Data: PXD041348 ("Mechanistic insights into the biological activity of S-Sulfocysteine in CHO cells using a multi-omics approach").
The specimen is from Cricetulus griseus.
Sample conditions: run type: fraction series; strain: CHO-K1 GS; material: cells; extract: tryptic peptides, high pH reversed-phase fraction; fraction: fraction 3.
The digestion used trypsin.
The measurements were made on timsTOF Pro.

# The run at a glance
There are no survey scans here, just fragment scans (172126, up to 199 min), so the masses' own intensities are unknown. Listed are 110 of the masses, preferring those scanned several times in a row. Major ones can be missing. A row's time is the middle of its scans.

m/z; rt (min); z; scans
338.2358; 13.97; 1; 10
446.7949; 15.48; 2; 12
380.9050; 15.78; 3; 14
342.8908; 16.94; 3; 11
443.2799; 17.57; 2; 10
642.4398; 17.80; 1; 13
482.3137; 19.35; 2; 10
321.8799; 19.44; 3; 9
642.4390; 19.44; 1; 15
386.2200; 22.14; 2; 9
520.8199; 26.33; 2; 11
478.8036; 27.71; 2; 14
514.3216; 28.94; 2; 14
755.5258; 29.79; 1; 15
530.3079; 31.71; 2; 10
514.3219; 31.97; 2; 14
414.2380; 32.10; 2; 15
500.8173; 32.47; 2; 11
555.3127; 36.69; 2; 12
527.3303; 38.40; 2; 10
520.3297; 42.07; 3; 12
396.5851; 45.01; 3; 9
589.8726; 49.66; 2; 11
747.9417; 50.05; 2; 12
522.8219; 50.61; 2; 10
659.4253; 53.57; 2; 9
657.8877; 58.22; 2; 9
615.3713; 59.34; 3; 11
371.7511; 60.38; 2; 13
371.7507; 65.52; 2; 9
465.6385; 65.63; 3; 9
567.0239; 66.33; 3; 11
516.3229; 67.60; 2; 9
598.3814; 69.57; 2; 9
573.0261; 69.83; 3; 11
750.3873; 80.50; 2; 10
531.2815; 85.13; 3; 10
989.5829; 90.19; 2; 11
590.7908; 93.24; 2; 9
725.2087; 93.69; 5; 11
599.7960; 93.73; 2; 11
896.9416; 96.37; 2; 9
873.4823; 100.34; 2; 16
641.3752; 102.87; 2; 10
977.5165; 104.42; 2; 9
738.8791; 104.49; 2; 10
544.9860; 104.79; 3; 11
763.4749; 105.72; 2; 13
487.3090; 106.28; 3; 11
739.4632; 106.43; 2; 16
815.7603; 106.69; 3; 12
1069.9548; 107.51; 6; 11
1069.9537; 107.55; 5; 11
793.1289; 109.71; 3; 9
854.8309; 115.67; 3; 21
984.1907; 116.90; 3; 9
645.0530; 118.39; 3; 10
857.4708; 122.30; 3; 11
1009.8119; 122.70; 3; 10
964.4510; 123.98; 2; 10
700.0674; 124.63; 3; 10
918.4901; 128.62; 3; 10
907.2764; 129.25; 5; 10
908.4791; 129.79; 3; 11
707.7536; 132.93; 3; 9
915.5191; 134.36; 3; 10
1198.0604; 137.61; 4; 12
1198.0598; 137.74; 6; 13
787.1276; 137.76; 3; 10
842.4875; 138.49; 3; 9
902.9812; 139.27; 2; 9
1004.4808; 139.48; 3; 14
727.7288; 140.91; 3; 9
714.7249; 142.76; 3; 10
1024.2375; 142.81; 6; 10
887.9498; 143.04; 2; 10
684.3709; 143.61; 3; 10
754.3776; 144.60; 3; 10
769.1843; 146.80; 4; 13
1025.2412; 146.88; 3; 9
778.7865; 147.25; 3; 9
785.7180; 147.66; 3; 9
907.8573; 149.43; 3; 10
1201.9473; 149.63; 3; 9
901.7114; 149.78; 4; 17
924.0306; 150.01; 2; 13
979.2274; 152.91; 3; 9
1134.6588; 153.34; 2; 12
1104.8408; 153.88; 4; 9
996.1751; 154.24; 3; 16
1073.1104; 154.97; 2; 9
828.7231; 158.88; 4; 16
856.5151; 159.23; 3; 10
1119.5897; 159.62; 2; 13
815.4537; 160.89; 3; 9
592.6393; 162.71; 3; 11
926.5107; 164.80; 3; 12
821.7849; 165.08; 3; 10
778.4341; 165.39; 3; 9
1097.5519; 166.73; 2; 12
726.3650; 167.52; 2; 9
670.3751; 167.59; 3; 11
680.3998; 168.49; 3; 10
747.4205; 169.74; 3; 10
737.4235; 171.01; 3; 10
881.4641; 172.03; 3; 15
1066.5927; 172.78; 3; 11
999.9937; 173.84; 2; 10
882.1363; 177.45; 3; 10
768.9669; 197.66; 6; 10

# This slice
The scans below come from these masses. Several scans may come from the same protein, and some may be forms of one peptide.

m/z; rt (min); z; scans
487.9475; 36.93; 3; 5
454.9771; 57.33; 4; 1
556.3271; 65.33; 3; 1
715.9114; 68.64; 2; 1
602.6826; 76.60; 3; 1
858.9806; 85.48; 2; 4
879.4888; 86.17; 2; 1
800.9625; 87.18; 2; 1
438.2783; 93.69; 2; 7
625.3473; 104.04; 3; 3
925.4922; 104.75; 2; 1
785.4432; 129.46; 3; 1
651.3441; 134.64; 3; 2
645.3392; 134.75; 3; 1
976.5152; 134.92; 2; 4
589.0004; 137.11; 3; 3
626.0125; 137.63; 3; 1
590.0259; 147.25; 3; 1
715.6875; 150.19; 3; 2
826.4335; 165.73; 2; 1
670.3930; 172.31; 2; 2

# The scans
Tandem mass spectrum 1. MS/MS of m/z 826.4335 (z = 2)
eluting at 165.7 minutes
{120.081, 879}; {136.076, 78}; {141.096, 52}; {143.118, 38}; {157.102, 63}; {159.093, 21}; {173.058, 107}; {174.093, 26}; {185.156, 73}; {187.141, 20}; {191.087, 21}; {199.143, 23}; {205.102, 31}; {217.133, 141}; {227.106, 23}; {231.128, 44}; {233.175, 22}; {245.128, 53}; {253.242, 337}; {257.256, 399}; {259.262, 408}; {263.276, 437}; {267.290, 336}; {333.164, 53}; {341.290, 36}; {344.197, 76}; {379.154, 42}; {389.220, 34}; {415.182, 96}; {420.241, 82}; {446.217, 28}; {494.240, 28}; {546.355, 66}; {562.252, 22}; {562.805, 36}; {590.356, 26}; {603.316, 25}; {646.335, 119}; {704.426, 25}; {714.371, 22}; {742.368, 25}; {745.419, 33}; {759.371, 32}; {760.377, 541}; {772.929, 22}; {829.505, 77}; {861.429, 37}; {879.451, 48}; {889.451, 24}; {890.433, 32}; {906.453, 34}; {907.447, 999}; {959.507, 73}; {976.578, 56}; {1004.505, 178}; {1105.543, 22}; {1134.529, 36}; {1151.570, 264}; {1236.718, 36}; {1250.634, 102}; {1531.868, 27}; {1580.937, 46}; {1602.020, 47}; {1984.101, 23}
Peptide call: (+304.21)-DPENFPFVVLGN
Match confidence: confident, 99%
Interpreted peaks: immonium F at 120.081, y2-NH3 at 173.058, internal VV at 199.143, internal FP-CO at 217.133, internal FP at 245.128, internal PFV at 344.197, b1 at 420.241, b3 at 646.335, b4-H2O at 742.368, y7 at 745.419, b4 at 760.377, a5 at 879.451, b5 at 907.447, b6 at 1004.505, b7 at 1151.570, b8 at 1250.634

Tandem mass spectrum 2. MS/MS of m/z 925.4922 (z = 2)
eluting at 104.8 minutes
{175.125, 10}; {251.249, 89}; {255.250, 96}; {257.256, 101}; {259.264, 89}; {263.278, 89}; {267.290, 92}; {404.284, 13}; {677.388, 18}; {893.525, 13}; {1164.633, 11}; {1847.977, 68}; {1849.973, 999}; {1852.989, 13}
Peptide call: (+304.21)-VLC(+57.02)PINYPESPTR
Match confidence: fairly confident, 90%
Interpreted peaks: b1 at 404.284, b3 at 677.388, b7 at 1164.633, p at 1849.973

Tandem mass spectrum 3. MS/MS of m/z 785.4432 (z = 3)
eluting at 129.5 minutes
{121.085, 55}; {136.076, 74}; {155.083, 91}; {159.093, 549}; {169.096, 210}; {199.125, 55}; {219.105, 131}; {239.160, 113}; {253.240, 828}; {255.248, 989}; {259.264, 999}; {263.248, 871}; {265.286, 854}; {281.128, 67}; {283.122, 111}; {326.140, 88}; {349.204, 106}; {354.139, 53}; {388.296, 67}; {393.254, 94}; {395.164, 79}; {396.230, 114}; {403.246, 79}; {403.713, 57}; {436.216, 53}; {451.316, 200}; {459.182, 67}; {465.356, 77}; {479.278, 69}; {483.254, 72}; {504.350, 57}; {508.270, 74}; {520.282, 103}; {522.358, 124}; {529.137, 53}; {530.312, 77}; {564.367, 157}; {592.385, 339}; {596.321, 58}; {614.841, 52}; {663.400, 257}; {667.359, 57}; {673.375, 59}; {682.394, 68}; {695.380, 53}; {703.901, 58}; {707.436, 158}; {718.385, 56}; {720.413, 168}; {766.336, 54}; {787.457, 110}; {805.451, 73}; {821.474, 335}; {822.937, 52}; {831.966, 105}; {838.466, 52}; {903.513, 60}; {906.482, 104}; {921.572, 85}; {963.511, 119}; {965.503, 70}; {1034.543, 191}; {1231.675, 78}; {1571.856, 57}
Peptide call: (+304.21)-SSLAGADGALTWVNNAAK(+304.21)
Match confidence: fairly confident, 90%
Interpreted peaks: immonium W at 159.093, y1 at 451.316, b2 at 479.278, y2 at 522.358, a3 at 564.367, b4 at 663.400, y4 at 707.436, b5 at 720.413, y5 at 821.474, y6-NH3 at 903.513, b7 at 906.482, b8 at 963.511, b9 at 1034.543

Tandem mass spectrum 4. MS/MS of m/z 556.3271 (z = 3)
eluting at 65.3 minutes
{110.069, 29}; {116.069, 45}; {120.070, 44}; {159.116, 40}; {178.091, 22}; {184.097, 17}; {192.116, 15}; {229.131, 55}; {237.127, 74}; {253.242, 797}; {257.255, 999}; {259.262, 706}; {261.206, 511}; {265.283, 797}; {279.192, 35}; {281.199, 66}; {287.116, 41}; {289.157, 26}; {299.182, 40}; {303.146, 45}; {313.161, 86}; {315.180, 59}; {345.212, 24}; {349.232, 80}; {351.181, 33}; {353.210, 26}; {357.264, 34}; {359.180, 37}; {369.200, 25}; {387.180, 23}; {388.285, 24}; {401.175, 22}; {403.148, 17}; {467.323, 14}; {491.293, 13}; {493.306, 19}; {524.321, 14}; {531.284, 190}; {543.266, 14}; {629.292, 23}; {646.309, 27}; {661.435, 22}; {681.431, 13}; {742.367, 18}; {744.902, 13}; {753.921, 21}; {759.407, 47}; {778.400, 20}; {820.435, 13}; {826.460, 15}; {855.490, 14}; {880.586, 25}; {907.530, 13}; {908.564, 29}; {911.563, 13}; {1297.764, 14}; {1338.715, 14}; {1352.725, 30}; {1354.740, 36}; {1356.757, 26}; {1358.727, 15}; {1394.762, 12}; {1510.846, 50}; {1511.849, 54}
Peptide call: (+304.21)-GNK(+304.21)IDLENR
Match confidence: tentative, 60%
Interpreted peaks: y2 at 289.157, y3-NH3 at 401.175, y4 at 531.284, y5-NH3 at 629.292, y5 at 646.309, y6-NH3 at 742.367, y6 at 759.407, a3 at 880.586, b3 at 908.564

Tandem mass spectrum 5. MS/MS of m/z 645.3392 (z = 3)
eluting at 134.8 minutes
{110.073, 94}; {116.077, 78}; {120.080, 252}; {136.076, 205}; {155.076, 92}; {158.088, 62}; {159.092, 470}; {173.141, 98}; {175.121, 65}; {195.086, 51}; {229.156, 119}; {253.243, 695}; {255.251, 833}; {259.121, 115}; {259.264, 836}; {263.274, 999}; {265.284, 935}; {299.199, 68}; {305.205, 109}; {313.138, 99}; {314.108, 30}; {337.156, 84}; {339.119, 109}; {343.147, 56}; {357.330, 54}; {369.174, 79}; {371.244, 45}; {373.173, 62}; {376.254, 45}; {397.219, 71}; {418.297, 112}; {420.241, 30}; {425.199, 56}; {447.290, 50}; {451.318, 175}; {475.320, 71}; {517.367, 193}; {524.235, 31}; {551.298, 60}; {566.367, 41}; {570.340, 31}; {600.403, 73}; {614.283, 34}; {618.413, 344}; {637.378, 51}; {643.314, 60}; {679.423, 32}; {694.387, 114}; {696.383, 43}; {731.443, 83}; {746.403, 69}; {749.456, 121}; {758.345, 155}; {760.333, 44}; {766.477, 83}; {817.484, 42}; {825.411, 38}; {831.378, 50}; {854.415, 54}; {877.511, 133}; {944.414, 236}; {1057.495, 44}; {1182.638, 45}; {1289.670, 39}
Peptide call: (+304.21)-LVTMQIWDT(-18.01)AGQER
Match confidence: tentative, 60%
Also possible: (+304.21)-LVTMQIWDTAGQE(-18.01)R (doubtful, 20%)
Interpreted peaks (first sequence): immonium W at 159.092, y1 at 175.121, b1 at 418.297, b2 at 517.367, b3-H2O at 600.403, b3 at 618.413, y6 at 643.314, b4-H2O at 731.443, b4 at 749.456, y7 at 758.345, b5 at 877.511, y8 at 944.414, y9 at 1057.495

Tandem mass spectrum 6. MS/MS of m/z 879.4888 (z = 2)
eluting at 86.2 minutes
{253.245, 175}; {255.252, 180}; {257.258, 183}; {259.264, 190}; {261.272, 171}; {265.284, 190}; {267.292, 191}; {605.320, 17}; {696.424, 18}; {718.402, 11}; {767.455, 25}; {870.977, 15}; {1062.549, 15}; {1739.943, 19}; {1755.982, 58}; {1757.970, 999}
Peptide call: (+304.21)-NADLC(+57.02)IASGTK(+304.21)
Match confidence: fairly confident, 90%
Interpreted peaks: b3 at 605.320, y4 at 696.424, b4 at 718.402, y5 at 767.455, p-NH3++ at 870.977, b7 at 1062.549, p at 1757.970

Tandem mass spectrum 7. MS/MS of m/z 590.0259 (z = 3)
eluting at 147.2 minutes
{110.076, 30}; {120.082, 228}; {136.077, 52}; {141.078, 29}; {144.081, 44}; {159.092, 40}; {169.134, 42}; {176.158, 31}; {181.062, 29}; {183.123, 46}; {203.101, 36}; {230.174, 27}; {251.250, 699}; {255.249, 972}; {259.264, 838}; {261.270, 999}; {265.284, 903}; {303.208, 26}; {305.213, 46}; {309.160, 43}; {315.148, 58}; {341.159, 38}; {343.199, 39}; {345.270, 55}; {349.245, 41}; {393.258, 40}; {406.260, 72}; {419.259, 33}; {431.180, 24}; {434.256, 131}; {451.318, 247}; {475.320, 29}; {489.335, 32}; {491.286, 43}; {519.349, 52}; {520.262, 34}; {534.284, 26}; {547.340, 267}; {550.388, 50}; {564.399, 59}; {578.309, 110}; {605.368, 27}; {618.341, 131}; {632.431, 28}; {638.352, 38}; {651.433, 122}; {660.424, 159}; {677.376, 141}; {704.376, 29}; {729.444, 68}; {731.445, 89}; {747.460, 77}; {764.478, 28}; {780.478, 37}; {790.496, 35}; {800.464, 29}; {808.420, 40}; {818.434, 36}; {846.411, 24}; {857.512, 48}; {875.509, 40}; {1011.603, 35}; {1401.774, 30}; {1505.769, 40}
Peptide call: (+304.21)-EILSQLESLK(+304.21)
Match confidence: confident, 99%
Interpreted peaks: tag ion at 305.213, a1 at 406.260, b1 at 434.256, y1 at 451.318, a2 at 519.349, b2 at 547.340, y2 at 564.399, a3 at 632.431, y3 at 651.433, b3 at 660.424, b4-H2O at 729.444, b4 at 747.460, y4 at 780.478, b5-H2O at 857.512, b5 at 875.509

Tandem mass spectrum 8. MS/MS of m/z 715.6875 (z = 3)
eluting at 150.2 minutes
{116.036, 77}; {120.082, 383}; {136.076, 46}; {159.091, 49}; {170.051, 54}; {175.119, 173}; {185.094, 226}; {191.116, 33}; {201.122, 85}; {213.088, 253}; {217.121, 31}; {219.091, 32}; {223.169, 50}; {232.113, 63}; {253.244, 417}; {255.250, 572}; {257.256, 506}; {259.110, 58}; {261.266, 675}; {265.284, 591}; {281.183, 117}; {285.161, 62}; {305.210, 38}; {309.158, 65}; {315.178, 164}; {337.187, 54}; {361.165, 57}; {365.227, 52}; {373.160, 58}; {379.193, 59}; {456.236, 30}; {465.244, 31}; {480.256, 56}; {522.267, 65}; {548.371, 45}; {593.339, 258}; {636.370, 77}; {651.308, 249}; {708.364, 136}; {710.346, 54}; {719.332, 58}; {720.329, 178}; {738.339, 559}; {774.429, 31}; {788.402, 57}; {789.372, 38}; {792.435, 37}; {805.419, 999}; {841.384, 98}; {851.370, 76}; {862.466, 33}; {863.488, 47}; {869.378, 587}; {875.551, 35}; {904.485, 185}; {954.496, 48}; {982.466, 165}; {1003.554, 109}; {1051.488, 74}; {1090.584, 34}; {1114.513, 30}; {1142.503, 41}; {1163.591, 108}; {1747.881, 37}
Peptide call: (+304.21)-C(+57.02)GESMLC(+57.02)VVPDISAFR
Match confidence: confident, 99%
Interpreted peaks: immonium F at 120.082, y1 at 175.119, internal IS at 201.122, internal PD at 213.088, b1 at 465.244, y4 at 480.256, b2 at 522.267, y5 at 593.339, b3 at 651.308, y6 at 708.364, a4 at 710.346, b4-H2O at 720.329, b4 at 738.339, y7-NH3 at 788.402, y7 at 805.419, a5 at 841.384, b5-H2O at 851.370, b5 at 869.378, y8 at 904.485, b6 at 982.466, y9 at 1003.554, b7 at 1142.503, y10 at 1163.591

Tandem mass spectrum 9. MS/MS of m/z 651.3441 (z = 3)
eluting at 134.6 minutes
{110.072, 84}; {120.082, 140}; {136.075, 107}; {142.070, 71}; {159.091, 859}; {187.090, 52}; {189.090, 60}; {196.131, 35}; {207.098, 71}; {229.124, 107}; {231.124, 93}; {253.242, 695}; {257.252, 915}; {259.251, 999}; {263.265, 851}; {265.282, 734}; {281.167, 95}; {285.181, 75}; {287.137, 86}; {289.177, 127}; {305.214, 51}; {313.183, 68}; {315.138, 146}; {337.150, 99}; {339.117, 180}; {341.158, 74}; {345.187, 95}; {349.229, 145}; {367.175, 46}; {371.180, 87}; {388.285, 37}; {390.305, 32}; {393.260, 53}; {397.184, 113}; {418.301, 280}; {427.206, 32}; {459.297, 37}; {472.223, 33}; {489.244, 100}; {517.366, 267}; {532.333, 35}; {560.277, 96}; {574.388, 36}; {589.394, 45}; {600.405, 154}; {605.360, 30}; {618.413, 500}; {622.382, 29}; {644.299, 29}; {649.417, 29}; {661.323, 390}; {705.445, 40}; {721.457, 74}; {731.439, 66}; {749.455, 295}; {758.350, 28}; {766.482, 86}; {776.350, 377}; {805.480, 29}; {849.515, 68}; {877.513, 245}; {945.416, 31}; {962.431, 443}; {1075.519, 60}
Peptide call: (+304.21)-LVTMQIWDTAGQER
Match confidence: confident, 99%
Interpreted peaks: immonium W at 159.091, y2-NH3 at 287.137, tag ion at 305.214, a1 at 390.305, b1 at 418.301, y4 at 489.244, b2 at 517.366, y5 at 560.277, b3-H2O at 600.405, b3 at 618.413, y6-NH3 at 644.299, y6 at 661.323, a4 at 721.457, b4-H2O at 731.439, b4 at 749.455, y7-H2O at 758.350, y7 at 776.350, a5 at 849.515, b5 at 877.513, y8 at 962.431, y9 at 1075.519

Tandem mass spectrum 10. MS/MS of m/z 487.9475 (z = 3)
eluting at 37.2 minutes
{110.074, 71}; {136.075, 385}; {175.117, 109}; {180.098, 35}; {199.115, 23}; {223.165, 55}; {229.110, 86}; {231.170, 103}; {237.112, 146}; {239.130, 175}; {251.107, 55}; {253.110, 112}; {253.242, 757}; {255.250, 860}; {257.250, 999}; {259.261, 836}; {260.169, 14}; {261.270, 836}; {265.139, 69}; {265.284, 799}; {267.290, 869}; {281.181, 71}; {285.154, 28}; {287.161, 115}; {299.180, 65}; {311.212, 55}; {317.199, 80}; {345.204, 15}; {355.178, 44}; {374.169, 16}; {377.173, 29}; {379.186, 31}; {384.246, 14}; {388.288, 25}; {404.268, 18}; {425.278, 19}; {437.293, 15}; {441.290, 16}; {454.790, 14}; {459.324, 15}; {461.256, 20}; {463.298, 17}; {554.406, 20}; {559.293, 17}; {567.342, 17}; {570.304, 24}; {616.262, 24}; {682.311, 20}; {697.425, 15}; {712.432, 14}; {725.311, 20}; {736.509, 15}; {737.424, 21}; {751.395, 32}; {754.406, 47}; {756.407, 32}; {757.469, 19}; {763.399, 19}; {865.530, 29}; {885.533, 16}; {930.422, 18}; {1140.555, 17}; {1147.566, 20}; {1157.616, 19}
Peptide call: no confident match

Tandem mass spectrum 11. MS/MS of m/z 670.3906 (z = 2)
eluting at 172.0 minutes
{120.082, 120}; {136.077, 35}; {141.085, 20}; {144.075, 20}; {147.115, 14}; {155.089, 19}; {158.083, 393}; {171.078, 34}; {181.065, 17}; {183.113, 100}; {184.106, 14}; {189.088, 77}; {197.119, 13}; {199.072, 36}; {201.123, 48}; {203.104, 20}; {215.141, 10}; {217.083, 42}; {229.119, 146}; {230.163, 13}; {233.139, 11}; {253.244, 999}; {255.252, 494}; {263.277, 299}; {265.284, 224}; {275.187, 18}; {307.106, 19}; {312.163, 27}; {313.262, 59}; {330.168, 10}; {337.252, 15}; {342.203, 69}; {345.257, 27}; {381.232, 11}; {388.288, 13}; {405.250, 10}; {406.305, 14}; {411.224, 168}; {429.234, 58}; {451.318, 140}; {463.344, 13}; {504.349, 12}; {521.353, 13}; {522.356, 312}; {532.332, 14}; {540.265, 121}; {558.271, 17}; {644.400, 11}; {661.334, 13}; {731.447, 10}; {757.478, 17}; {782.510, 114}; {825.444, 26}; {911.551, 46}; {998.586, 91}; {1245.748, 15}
Peptide call: (+42.01)-SVITDAFLK(+304.21)
Match confidence: confident, 98%
Interpreted peaks: immonium F at 120.082, a2 at 201.123, b2 at 229.119, b3 at 342.203, y1 at 451.318, b5-H2O at 540.265, y4 at 782.510, y6 at 998.586

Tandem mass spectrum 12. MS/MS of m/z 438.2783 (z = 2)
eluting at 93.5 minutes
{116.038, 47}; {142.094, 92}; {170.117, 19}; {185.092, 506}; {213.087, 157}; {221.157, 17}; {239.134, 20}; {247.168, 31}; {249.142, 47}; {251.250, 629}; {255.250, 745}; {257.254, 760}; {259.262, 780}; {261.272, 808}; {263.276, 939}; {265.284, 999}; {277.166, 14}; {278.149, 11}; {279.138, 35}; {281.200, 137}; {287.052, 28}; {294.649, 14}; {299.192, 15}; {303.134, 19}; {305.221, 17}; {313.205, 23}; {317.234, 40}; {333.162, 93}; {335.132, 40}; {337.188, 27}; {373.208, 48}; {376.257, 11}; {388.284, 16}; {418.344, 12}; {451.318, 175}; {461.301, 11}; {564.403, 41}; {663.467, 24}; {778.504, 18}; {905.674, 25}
Peptide call: no peptide assigned

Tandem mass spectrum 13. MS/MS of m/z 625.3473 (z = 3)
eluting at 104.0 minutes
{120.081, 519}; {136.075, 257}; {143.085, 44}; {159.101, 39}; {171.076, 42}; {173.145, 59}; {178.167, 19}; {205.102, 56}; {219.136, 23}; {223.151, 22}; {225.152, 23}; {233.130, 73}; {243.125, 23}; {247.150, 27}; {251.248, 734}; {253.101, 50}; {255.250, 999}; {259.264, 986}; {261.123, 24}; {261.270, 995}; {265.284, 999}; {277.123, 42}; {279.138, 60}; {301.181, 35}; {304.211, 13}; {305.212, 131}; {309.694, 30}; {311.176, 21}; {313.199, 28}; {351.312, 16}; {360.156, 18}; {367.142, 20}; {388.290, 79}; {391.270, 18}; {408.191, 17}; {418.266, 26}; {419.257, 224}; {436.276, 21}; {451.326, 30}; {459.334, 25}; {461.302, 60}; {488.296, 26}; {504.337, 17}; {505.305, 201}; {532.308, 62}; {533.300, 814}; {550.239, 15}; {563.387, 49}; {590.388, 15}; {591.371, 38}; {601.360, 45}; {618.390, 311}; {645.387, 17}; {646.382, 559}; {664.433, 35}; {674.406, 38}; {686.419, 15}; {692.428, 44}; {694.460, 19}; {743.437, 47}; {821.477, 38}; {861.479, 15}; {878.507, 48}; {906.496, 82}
Peptide call: (+304.21)-NNIPYFETS(-18.01)AK(+304.21)
Match confidence: tentative, 55%
Also possible: (+304.21)-NNIPYFET(-18.01)SAK(+304.21) (doubtful, 30%)
Interpreted peaks (first sequence): immonium F at 120.081, immonium Y at 136.075, tag ion at 305.212, a1 at 391.270, internal PYF at 408.191, b1 at 419.257, y1 at 451.326, a2 at 505.305, b2 at 533.300, y3 at 591.371, a3 at 618.390, b3 at 646.382, y4-H2O at 674.406, y4 at 692.428, b4 at 743.437, y5 at 821.477, a5 at 878.507, b5 at 906.496

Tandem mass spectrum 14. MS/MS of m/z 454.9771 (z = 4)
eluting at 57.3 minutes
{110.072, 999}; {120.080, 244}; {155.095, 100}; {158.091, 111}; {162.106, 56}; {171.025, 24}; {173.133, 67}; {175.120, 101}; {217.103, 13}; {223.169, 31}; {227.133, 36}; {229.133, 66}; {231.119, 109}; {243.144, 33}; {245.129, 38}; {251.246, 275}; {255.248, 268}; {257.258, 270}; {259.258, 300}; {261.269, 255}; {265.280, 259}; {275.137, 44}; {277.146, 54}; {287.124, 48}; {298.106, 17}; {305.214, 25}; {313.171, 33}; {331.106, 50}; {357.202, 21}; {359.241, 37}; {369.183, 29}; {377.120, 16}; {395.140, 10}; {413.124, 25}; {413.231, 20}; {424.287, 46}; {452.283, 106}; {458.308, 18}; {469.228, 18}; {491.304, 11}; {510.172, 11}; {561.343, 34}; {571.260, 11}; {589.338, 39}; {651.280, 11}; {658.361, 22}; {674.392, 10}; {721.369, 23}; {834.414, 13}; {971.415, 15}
Peptide call: (+304.21)-FHC(+57.02)PHC(+57.02)DTVIAR
Match confidence: confident, 99%
Interpreted peaks: immonium H at 110.072, immonium F at 120.080, y1-NH3 at 158.091, y1 at 175.120, y2-NH3 at 229.133, tag ion at 305.214, y3 at 359.241, internal HC(+57.02)D at 413.124, a1 at 424.287, b1 at 452.283, y4 at 458.308, a2 at 561.343, b2 at 589.338, y6 at 674.392, a3 at 721.369, y7 at 834.414

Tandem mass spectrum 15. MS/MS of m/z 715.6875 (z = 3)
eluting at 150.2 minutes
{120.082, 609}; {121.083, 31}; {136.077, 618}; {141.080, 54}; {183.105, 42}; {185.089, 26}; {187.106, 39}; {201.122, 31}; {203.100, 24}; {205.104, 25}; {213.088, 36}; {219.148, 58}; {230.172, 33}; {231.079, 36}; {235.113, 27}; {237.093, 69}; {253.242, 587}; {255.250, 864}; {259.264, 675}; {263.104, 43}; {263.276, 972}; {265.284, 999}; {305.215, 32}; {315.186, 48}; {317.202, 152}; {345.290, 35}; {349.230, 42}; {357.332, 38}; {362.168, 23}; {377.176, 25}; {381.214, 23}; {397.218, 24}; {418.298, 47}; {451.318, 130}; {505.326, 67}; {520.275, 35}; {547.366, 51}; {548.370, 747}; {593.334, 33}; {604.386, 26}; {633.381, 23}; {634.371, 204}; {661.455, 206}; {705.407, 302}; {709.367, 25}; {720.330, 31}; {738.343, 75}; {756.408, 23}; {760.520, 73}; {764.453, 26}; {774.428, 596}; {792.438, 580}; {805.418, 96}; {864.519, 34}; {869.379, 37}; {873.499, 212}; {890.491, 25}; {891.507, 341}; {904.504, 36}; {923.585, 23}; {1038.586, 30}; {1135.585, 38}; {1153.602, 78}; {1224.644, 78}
The same precursor as scan 8 and at about the same time. Recurring here: that scan's b4, b5, y5, y7 and y8.
Peptide call: (+304.21)-C(+57.02)GESMLC(+57.02)VVPDISAFR
Match confidence: fairly confident, 90%
Interpreted peaks: immonium F at 120.082, tag ion at 305.215, y5 at 593.334, b4-H2O at 720.330, b4 at 738.343, y7 at 805.418, b5 at 869.379, y8 at 904.504

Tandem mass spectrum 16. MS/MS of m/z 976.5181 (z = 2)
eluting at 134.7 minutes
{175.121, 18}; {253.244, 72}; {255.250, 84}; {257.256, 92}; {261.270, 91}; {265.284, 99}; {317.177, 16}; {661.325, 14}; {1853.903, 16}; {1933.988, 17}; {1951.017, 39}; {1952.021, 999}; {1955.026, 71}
Peptide call: (+304.21)-LVTMQIWDTAGQER
Match confidence: tentative, 60%
Interpreted peaks: y1 at 175.121, y6 at 661.325, p at 1952.021

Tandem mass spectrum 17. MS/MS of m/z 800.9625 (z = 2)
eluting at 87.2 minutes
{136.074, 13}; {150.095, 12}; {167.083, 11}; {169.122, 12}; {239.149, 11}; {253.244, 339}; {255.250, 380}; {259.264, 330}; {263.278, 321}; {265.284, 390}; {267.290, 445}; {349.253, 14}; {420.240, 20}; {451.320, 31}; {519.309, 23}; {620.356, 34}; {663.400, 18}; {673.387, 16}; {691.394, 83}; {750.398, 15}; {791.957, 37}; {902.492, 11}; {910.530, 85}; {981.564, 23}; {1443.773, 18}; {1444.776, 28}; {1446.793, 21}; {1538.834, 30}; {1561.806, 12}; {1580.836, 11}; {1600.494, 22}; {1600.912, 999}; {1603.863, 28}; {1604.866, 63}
Peptide call: (+304.21)-DVTAPNTFK(+304.21)
Match confidence: fairly confident, 85%
Interpreted peaks: b1 at 420.240, y1 at 451.320, b2 at 519.309, b3 at 620.356, a4 at 663.400, b4-H2O at 673.387, b4 at 691.394, p-H2O++ at 791.957, b6 at 902.492, y5 at 910.530, y6 at 981.564, p at 1600.912

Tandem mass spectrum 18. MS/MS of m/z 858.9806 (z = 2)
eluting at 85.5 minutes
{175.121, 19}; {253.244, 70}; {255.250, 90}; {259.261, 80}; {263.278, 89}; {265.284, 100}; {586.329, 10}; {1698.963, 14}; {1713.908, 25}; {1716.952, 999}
Peptide call: (+304.21)-VESGGGLVQPGGSLR
Match confidence: tentative, 60%
Interpreted peaks: y1 at 175.121, y6 at 586.329, p at 1716.952

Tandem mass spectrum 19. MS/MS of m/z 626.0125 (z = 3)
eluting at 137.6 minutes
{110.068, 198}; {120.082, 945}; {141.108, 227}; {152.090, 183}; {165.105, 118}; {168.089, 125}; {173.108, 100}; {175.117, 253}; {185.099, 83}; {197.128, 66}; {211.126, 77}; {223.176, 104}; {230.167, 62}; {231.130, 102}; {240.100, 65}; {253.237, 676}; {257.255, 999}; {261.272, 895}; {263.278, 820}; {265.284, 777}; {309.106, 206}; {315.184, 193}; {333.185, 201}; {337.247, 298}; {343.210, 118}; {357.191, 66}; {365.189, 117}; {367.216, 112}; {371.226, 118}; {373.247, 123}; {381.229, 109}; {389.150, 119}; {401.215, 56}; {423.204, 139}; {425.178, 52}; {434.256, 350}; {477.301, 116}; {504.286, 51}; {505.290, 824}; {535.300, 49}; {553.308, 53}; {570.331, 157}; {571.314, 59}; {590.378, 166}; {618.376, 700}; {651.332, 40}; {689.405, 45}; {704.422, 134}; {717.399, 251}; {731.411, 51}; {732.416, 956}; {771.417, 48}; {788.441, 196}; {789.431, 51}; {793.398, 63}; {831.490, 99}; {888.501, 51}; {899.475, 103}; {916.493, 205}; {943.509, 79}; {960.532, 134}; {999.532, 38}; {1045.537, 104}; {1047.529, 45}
Peptide call: (+304.21)-EAINVEQAFQT(-18.01)IAR
Match confidence: fairly confident, 85%
Interpreted peaks: immonium F at 120.082, y1 at 175.117, internal T(-18.01)I at 197.128, b1 at 434.256, a2 at 477.301, b2 at 505.290, y5-NH3 at 553.308, y5 at 570.331, a3 at 590.378, b3 at 618.376, a4 at 704.422, y6 at 717.399, b4 at 732.416, y7-NH3 at 771.417, y7 at 788.441, b5 at 831.490, y8-NH3 at 899.475, y8 at 916.493, b6-NH3 at 943.509, b6 at 960.532, y9 at 1045.537

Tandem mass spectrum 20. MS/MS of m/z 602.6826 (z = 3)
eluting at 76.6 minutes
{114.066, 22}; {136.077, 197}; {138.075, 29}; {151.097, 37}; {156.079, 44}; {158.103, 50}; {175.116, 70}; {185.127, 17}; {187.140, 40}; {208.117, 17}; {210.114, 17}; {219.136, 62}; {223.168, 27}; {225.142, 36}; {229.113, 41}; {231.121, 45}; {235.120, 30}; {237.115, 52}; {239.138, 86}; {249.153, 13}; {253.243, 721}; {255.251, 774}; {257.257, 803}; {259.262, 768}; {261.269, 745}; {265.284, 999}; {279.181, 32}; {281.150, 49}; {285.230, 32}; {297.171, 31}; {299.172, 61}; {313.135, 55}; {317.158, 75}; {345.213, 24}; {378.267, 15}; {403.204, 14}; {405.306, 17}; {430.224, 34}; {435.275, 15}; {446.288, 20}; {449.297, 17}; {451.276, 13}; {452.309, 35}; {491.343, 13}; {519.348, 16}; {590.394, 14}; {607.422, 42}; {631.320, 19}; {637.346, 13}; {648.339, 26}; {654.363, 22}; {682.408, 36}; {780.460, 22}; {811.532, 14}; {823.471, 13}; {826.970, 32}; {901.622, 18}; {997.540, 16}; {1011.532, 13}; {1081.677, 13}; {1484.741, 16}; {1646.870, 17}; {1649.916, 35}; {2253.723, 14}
Peptide call: (+304.21)-TLYISDSDK(+304.21)R
Match confidence: fairly confident, 90%
Interpreted peaks: immonium Y at 136.077, y1 at 175.116, a1 at 378.267, a2 at 491.343, b2 at 519.348, y2-NH3 at 590.394, y2 at 607.422, b3 at 682.408, b6 at 997.540, y6 at 1011.532

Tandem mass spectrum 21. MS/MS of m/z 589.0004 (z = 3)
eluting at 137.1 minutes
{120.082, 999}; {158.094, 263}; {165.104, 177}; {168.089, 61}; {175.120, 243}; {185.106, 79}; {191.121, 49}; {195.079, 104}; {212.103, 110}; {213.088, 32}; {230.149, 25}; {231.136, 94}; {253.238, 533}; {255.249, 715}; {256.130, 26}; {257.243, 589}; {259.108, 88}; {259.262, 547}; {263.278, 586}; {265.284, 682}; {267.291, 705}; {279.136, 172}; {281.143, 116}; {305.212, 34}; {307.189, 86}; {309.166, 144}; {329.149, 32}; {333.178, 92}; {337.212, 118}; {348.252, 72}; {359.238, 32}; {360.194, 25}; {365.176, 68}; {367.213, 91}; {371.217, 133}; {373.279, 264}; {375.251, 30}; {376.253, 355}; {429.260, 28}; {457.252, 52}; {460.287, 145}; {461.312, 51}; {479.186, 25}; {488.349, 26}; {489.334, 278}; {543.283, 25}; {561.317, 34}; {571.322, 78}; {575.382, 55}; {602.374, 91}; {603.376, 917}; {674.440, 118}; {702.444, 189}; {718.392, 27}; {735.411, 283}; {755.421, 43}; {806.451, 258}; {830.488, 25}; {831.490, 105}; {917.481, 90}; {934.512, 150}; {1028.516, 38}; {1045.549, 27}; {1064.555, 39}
Peptide call: (+304.21)-AINVEQAFQTIAR
Match confidence: confident, 99%
Interpreted peaks: immonium F at 120.082, y1-NH3 at 158.094, y1 at 175.120, tag ion at 305.212, a1 at 348.252, y3 at 359.238, b1 at 376.253, y4 at 460.287, b2 at 489.334, y5-NH3 at 571.322, a3 at 575.382, b3 at 603.376, b4 at 702.444, y6-NH3 at 718.392, y6 at 735.411, y7 at 806.451, b5 at 831.490, y8-NH3 at 917.481, y8 at 934.512, y9-H2O at 1045.549

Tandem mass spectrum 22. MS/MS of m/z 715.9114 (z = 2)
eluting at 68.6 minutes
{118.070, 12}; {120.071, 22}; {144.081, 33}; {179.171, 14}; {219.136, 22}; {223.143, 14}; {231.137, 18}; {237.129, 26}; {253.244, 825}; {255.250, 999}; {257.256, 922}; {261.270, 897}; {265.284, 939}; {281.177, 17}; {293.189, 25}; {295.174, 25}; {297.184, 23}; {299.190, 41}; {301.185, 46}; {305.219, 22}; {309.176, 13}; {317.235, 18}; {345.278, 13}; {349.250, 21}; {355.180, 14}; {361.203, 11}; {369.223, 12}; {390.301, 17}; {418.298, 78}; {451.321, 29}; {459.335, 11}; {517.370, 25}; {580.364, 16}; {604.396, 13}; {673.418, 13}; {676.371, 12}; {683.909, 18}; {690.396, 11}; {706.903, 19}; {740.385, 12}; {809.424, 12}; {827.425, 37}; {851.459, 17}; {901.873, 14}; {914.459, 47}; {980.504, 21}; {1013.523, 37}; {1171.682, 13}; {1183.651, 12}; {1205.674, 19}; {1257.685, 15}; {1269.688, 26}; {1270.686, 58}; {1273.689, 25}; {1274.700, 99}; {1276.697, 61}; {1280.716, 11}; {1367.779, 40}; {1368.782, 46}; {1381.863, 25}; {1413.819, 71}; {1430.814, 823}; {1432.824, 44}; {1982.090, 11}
Peptide call: (+304.21)-IVSSC(+57.02)EK(+304.21)
Match confidence: fairly confident, 90%
Interpreted peaks: a1 at 390.301, b1 at 418.298, y1 at 451.321, b2 at 517.370, y2 at 580.364, b3 at 604.396, b4-H2O at 673.418, p-H2O++ at 706.903, y3 at 740.385, y4-H2O at 809.424, y4 at 827.425, b5 at 851.459, y5 at 914.459, b6 at 980.504, y6 at 1013.523, p at 1430.814

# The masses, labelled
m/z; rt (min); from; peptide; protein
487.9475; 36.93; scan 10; no label; -
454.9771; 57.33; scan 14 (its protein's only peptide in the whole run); (+304.21)-FHC(+57.02)PHC(+57.02)DTVIAR; Ctcf (rests on one peptide)
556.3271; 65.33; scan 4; (+304.21)-GNK(+304.21)IDLENR (uncertain); Rab7a, if the peptide is right
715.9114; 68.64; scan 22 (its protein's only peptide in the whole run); (+304.21)-IVSSC(+57.02)EK(+304.21); Dpp9 (rests on one peptide)
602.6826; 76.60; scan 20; (+304.21)-TLYISDSDK(+304.21)R; Rbpj
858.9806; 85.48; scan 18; (+304.21)-VESGGGLVQPGGSLR (uncertain); -
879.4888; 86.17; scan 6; (+304.21)-NADLC(+57.02)IASGTK(+304.21); Rbpj
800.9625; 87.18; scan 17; (+304.21)-DVTAPNTFK(+304.21); Rab7a
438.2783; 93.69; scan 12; no label; -
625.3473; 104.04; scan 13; (+304.21)-NNIPYFETS(-18.01)AK(+304.21) (site uncertain); Rab7a
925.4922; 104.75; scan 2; (+304.21)-VLC(+57.02)PINYPESPTR; Trim47
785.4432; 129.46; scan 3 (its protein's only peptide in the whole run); (+304.21)-SSLAGADGALTWVNNAAK(+304.21); Top2b (rests on one peptide)
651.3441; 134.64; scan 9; (+304.21)-LVTMQIWDTAGQER; Rab7a
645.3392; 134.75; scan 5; (+304.21)-LVTMQIWDT(-18.01)AGQER (uncertain); Rab7a, if the peptide is right
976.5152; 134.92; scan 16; (+304.21)-LVTMQIWDTAGQER (uncertain); Rab7a, if the peptide is right
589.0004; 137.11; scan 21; (+304.21)-AINVEQAFQTIAR; Rab7a
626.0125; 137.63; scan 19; (+304.21)-EAINVEQAFQT(-18.01)IAR; Rab7a
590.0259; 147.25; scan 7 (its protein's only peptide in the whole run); (+304.21)-EILSQLESLK(+304.21); Cep63 (rests on one peptide)
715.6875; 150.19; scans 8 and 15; (+304.21)-C(+57.02)GESMLC(+57.02)VVPDISAFR; Rbpj
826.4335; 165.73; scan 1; (+304.21)-DPENFPFVVLGN; Rab7a
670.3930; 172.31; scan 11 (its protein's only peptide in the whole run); (+42.01)-SVITDAFLK(+304.21); Vomeronasal type-1 receptor (A0A9J7FTR7) (rests on one peptide)

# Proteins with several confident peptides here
- Scans 1, 9, 13, 17, 19 and 21: 6 peptides of Ras-related protein Rab-7a (Rab7a, G3HID1). These scans cover residues 56-69, 89-97, 114-125 and 147-171 of its 207 residues. Scans 4, 5 and 16 may belong here too.
- Scans 6, 8, 15 and 20: 3 peptides of Recombining binding protein suppressor of hairless (Rbpj, A0A8C2M9S4). These scans cover residues 153-162, 202-212 and 423-438 of its 526 residues.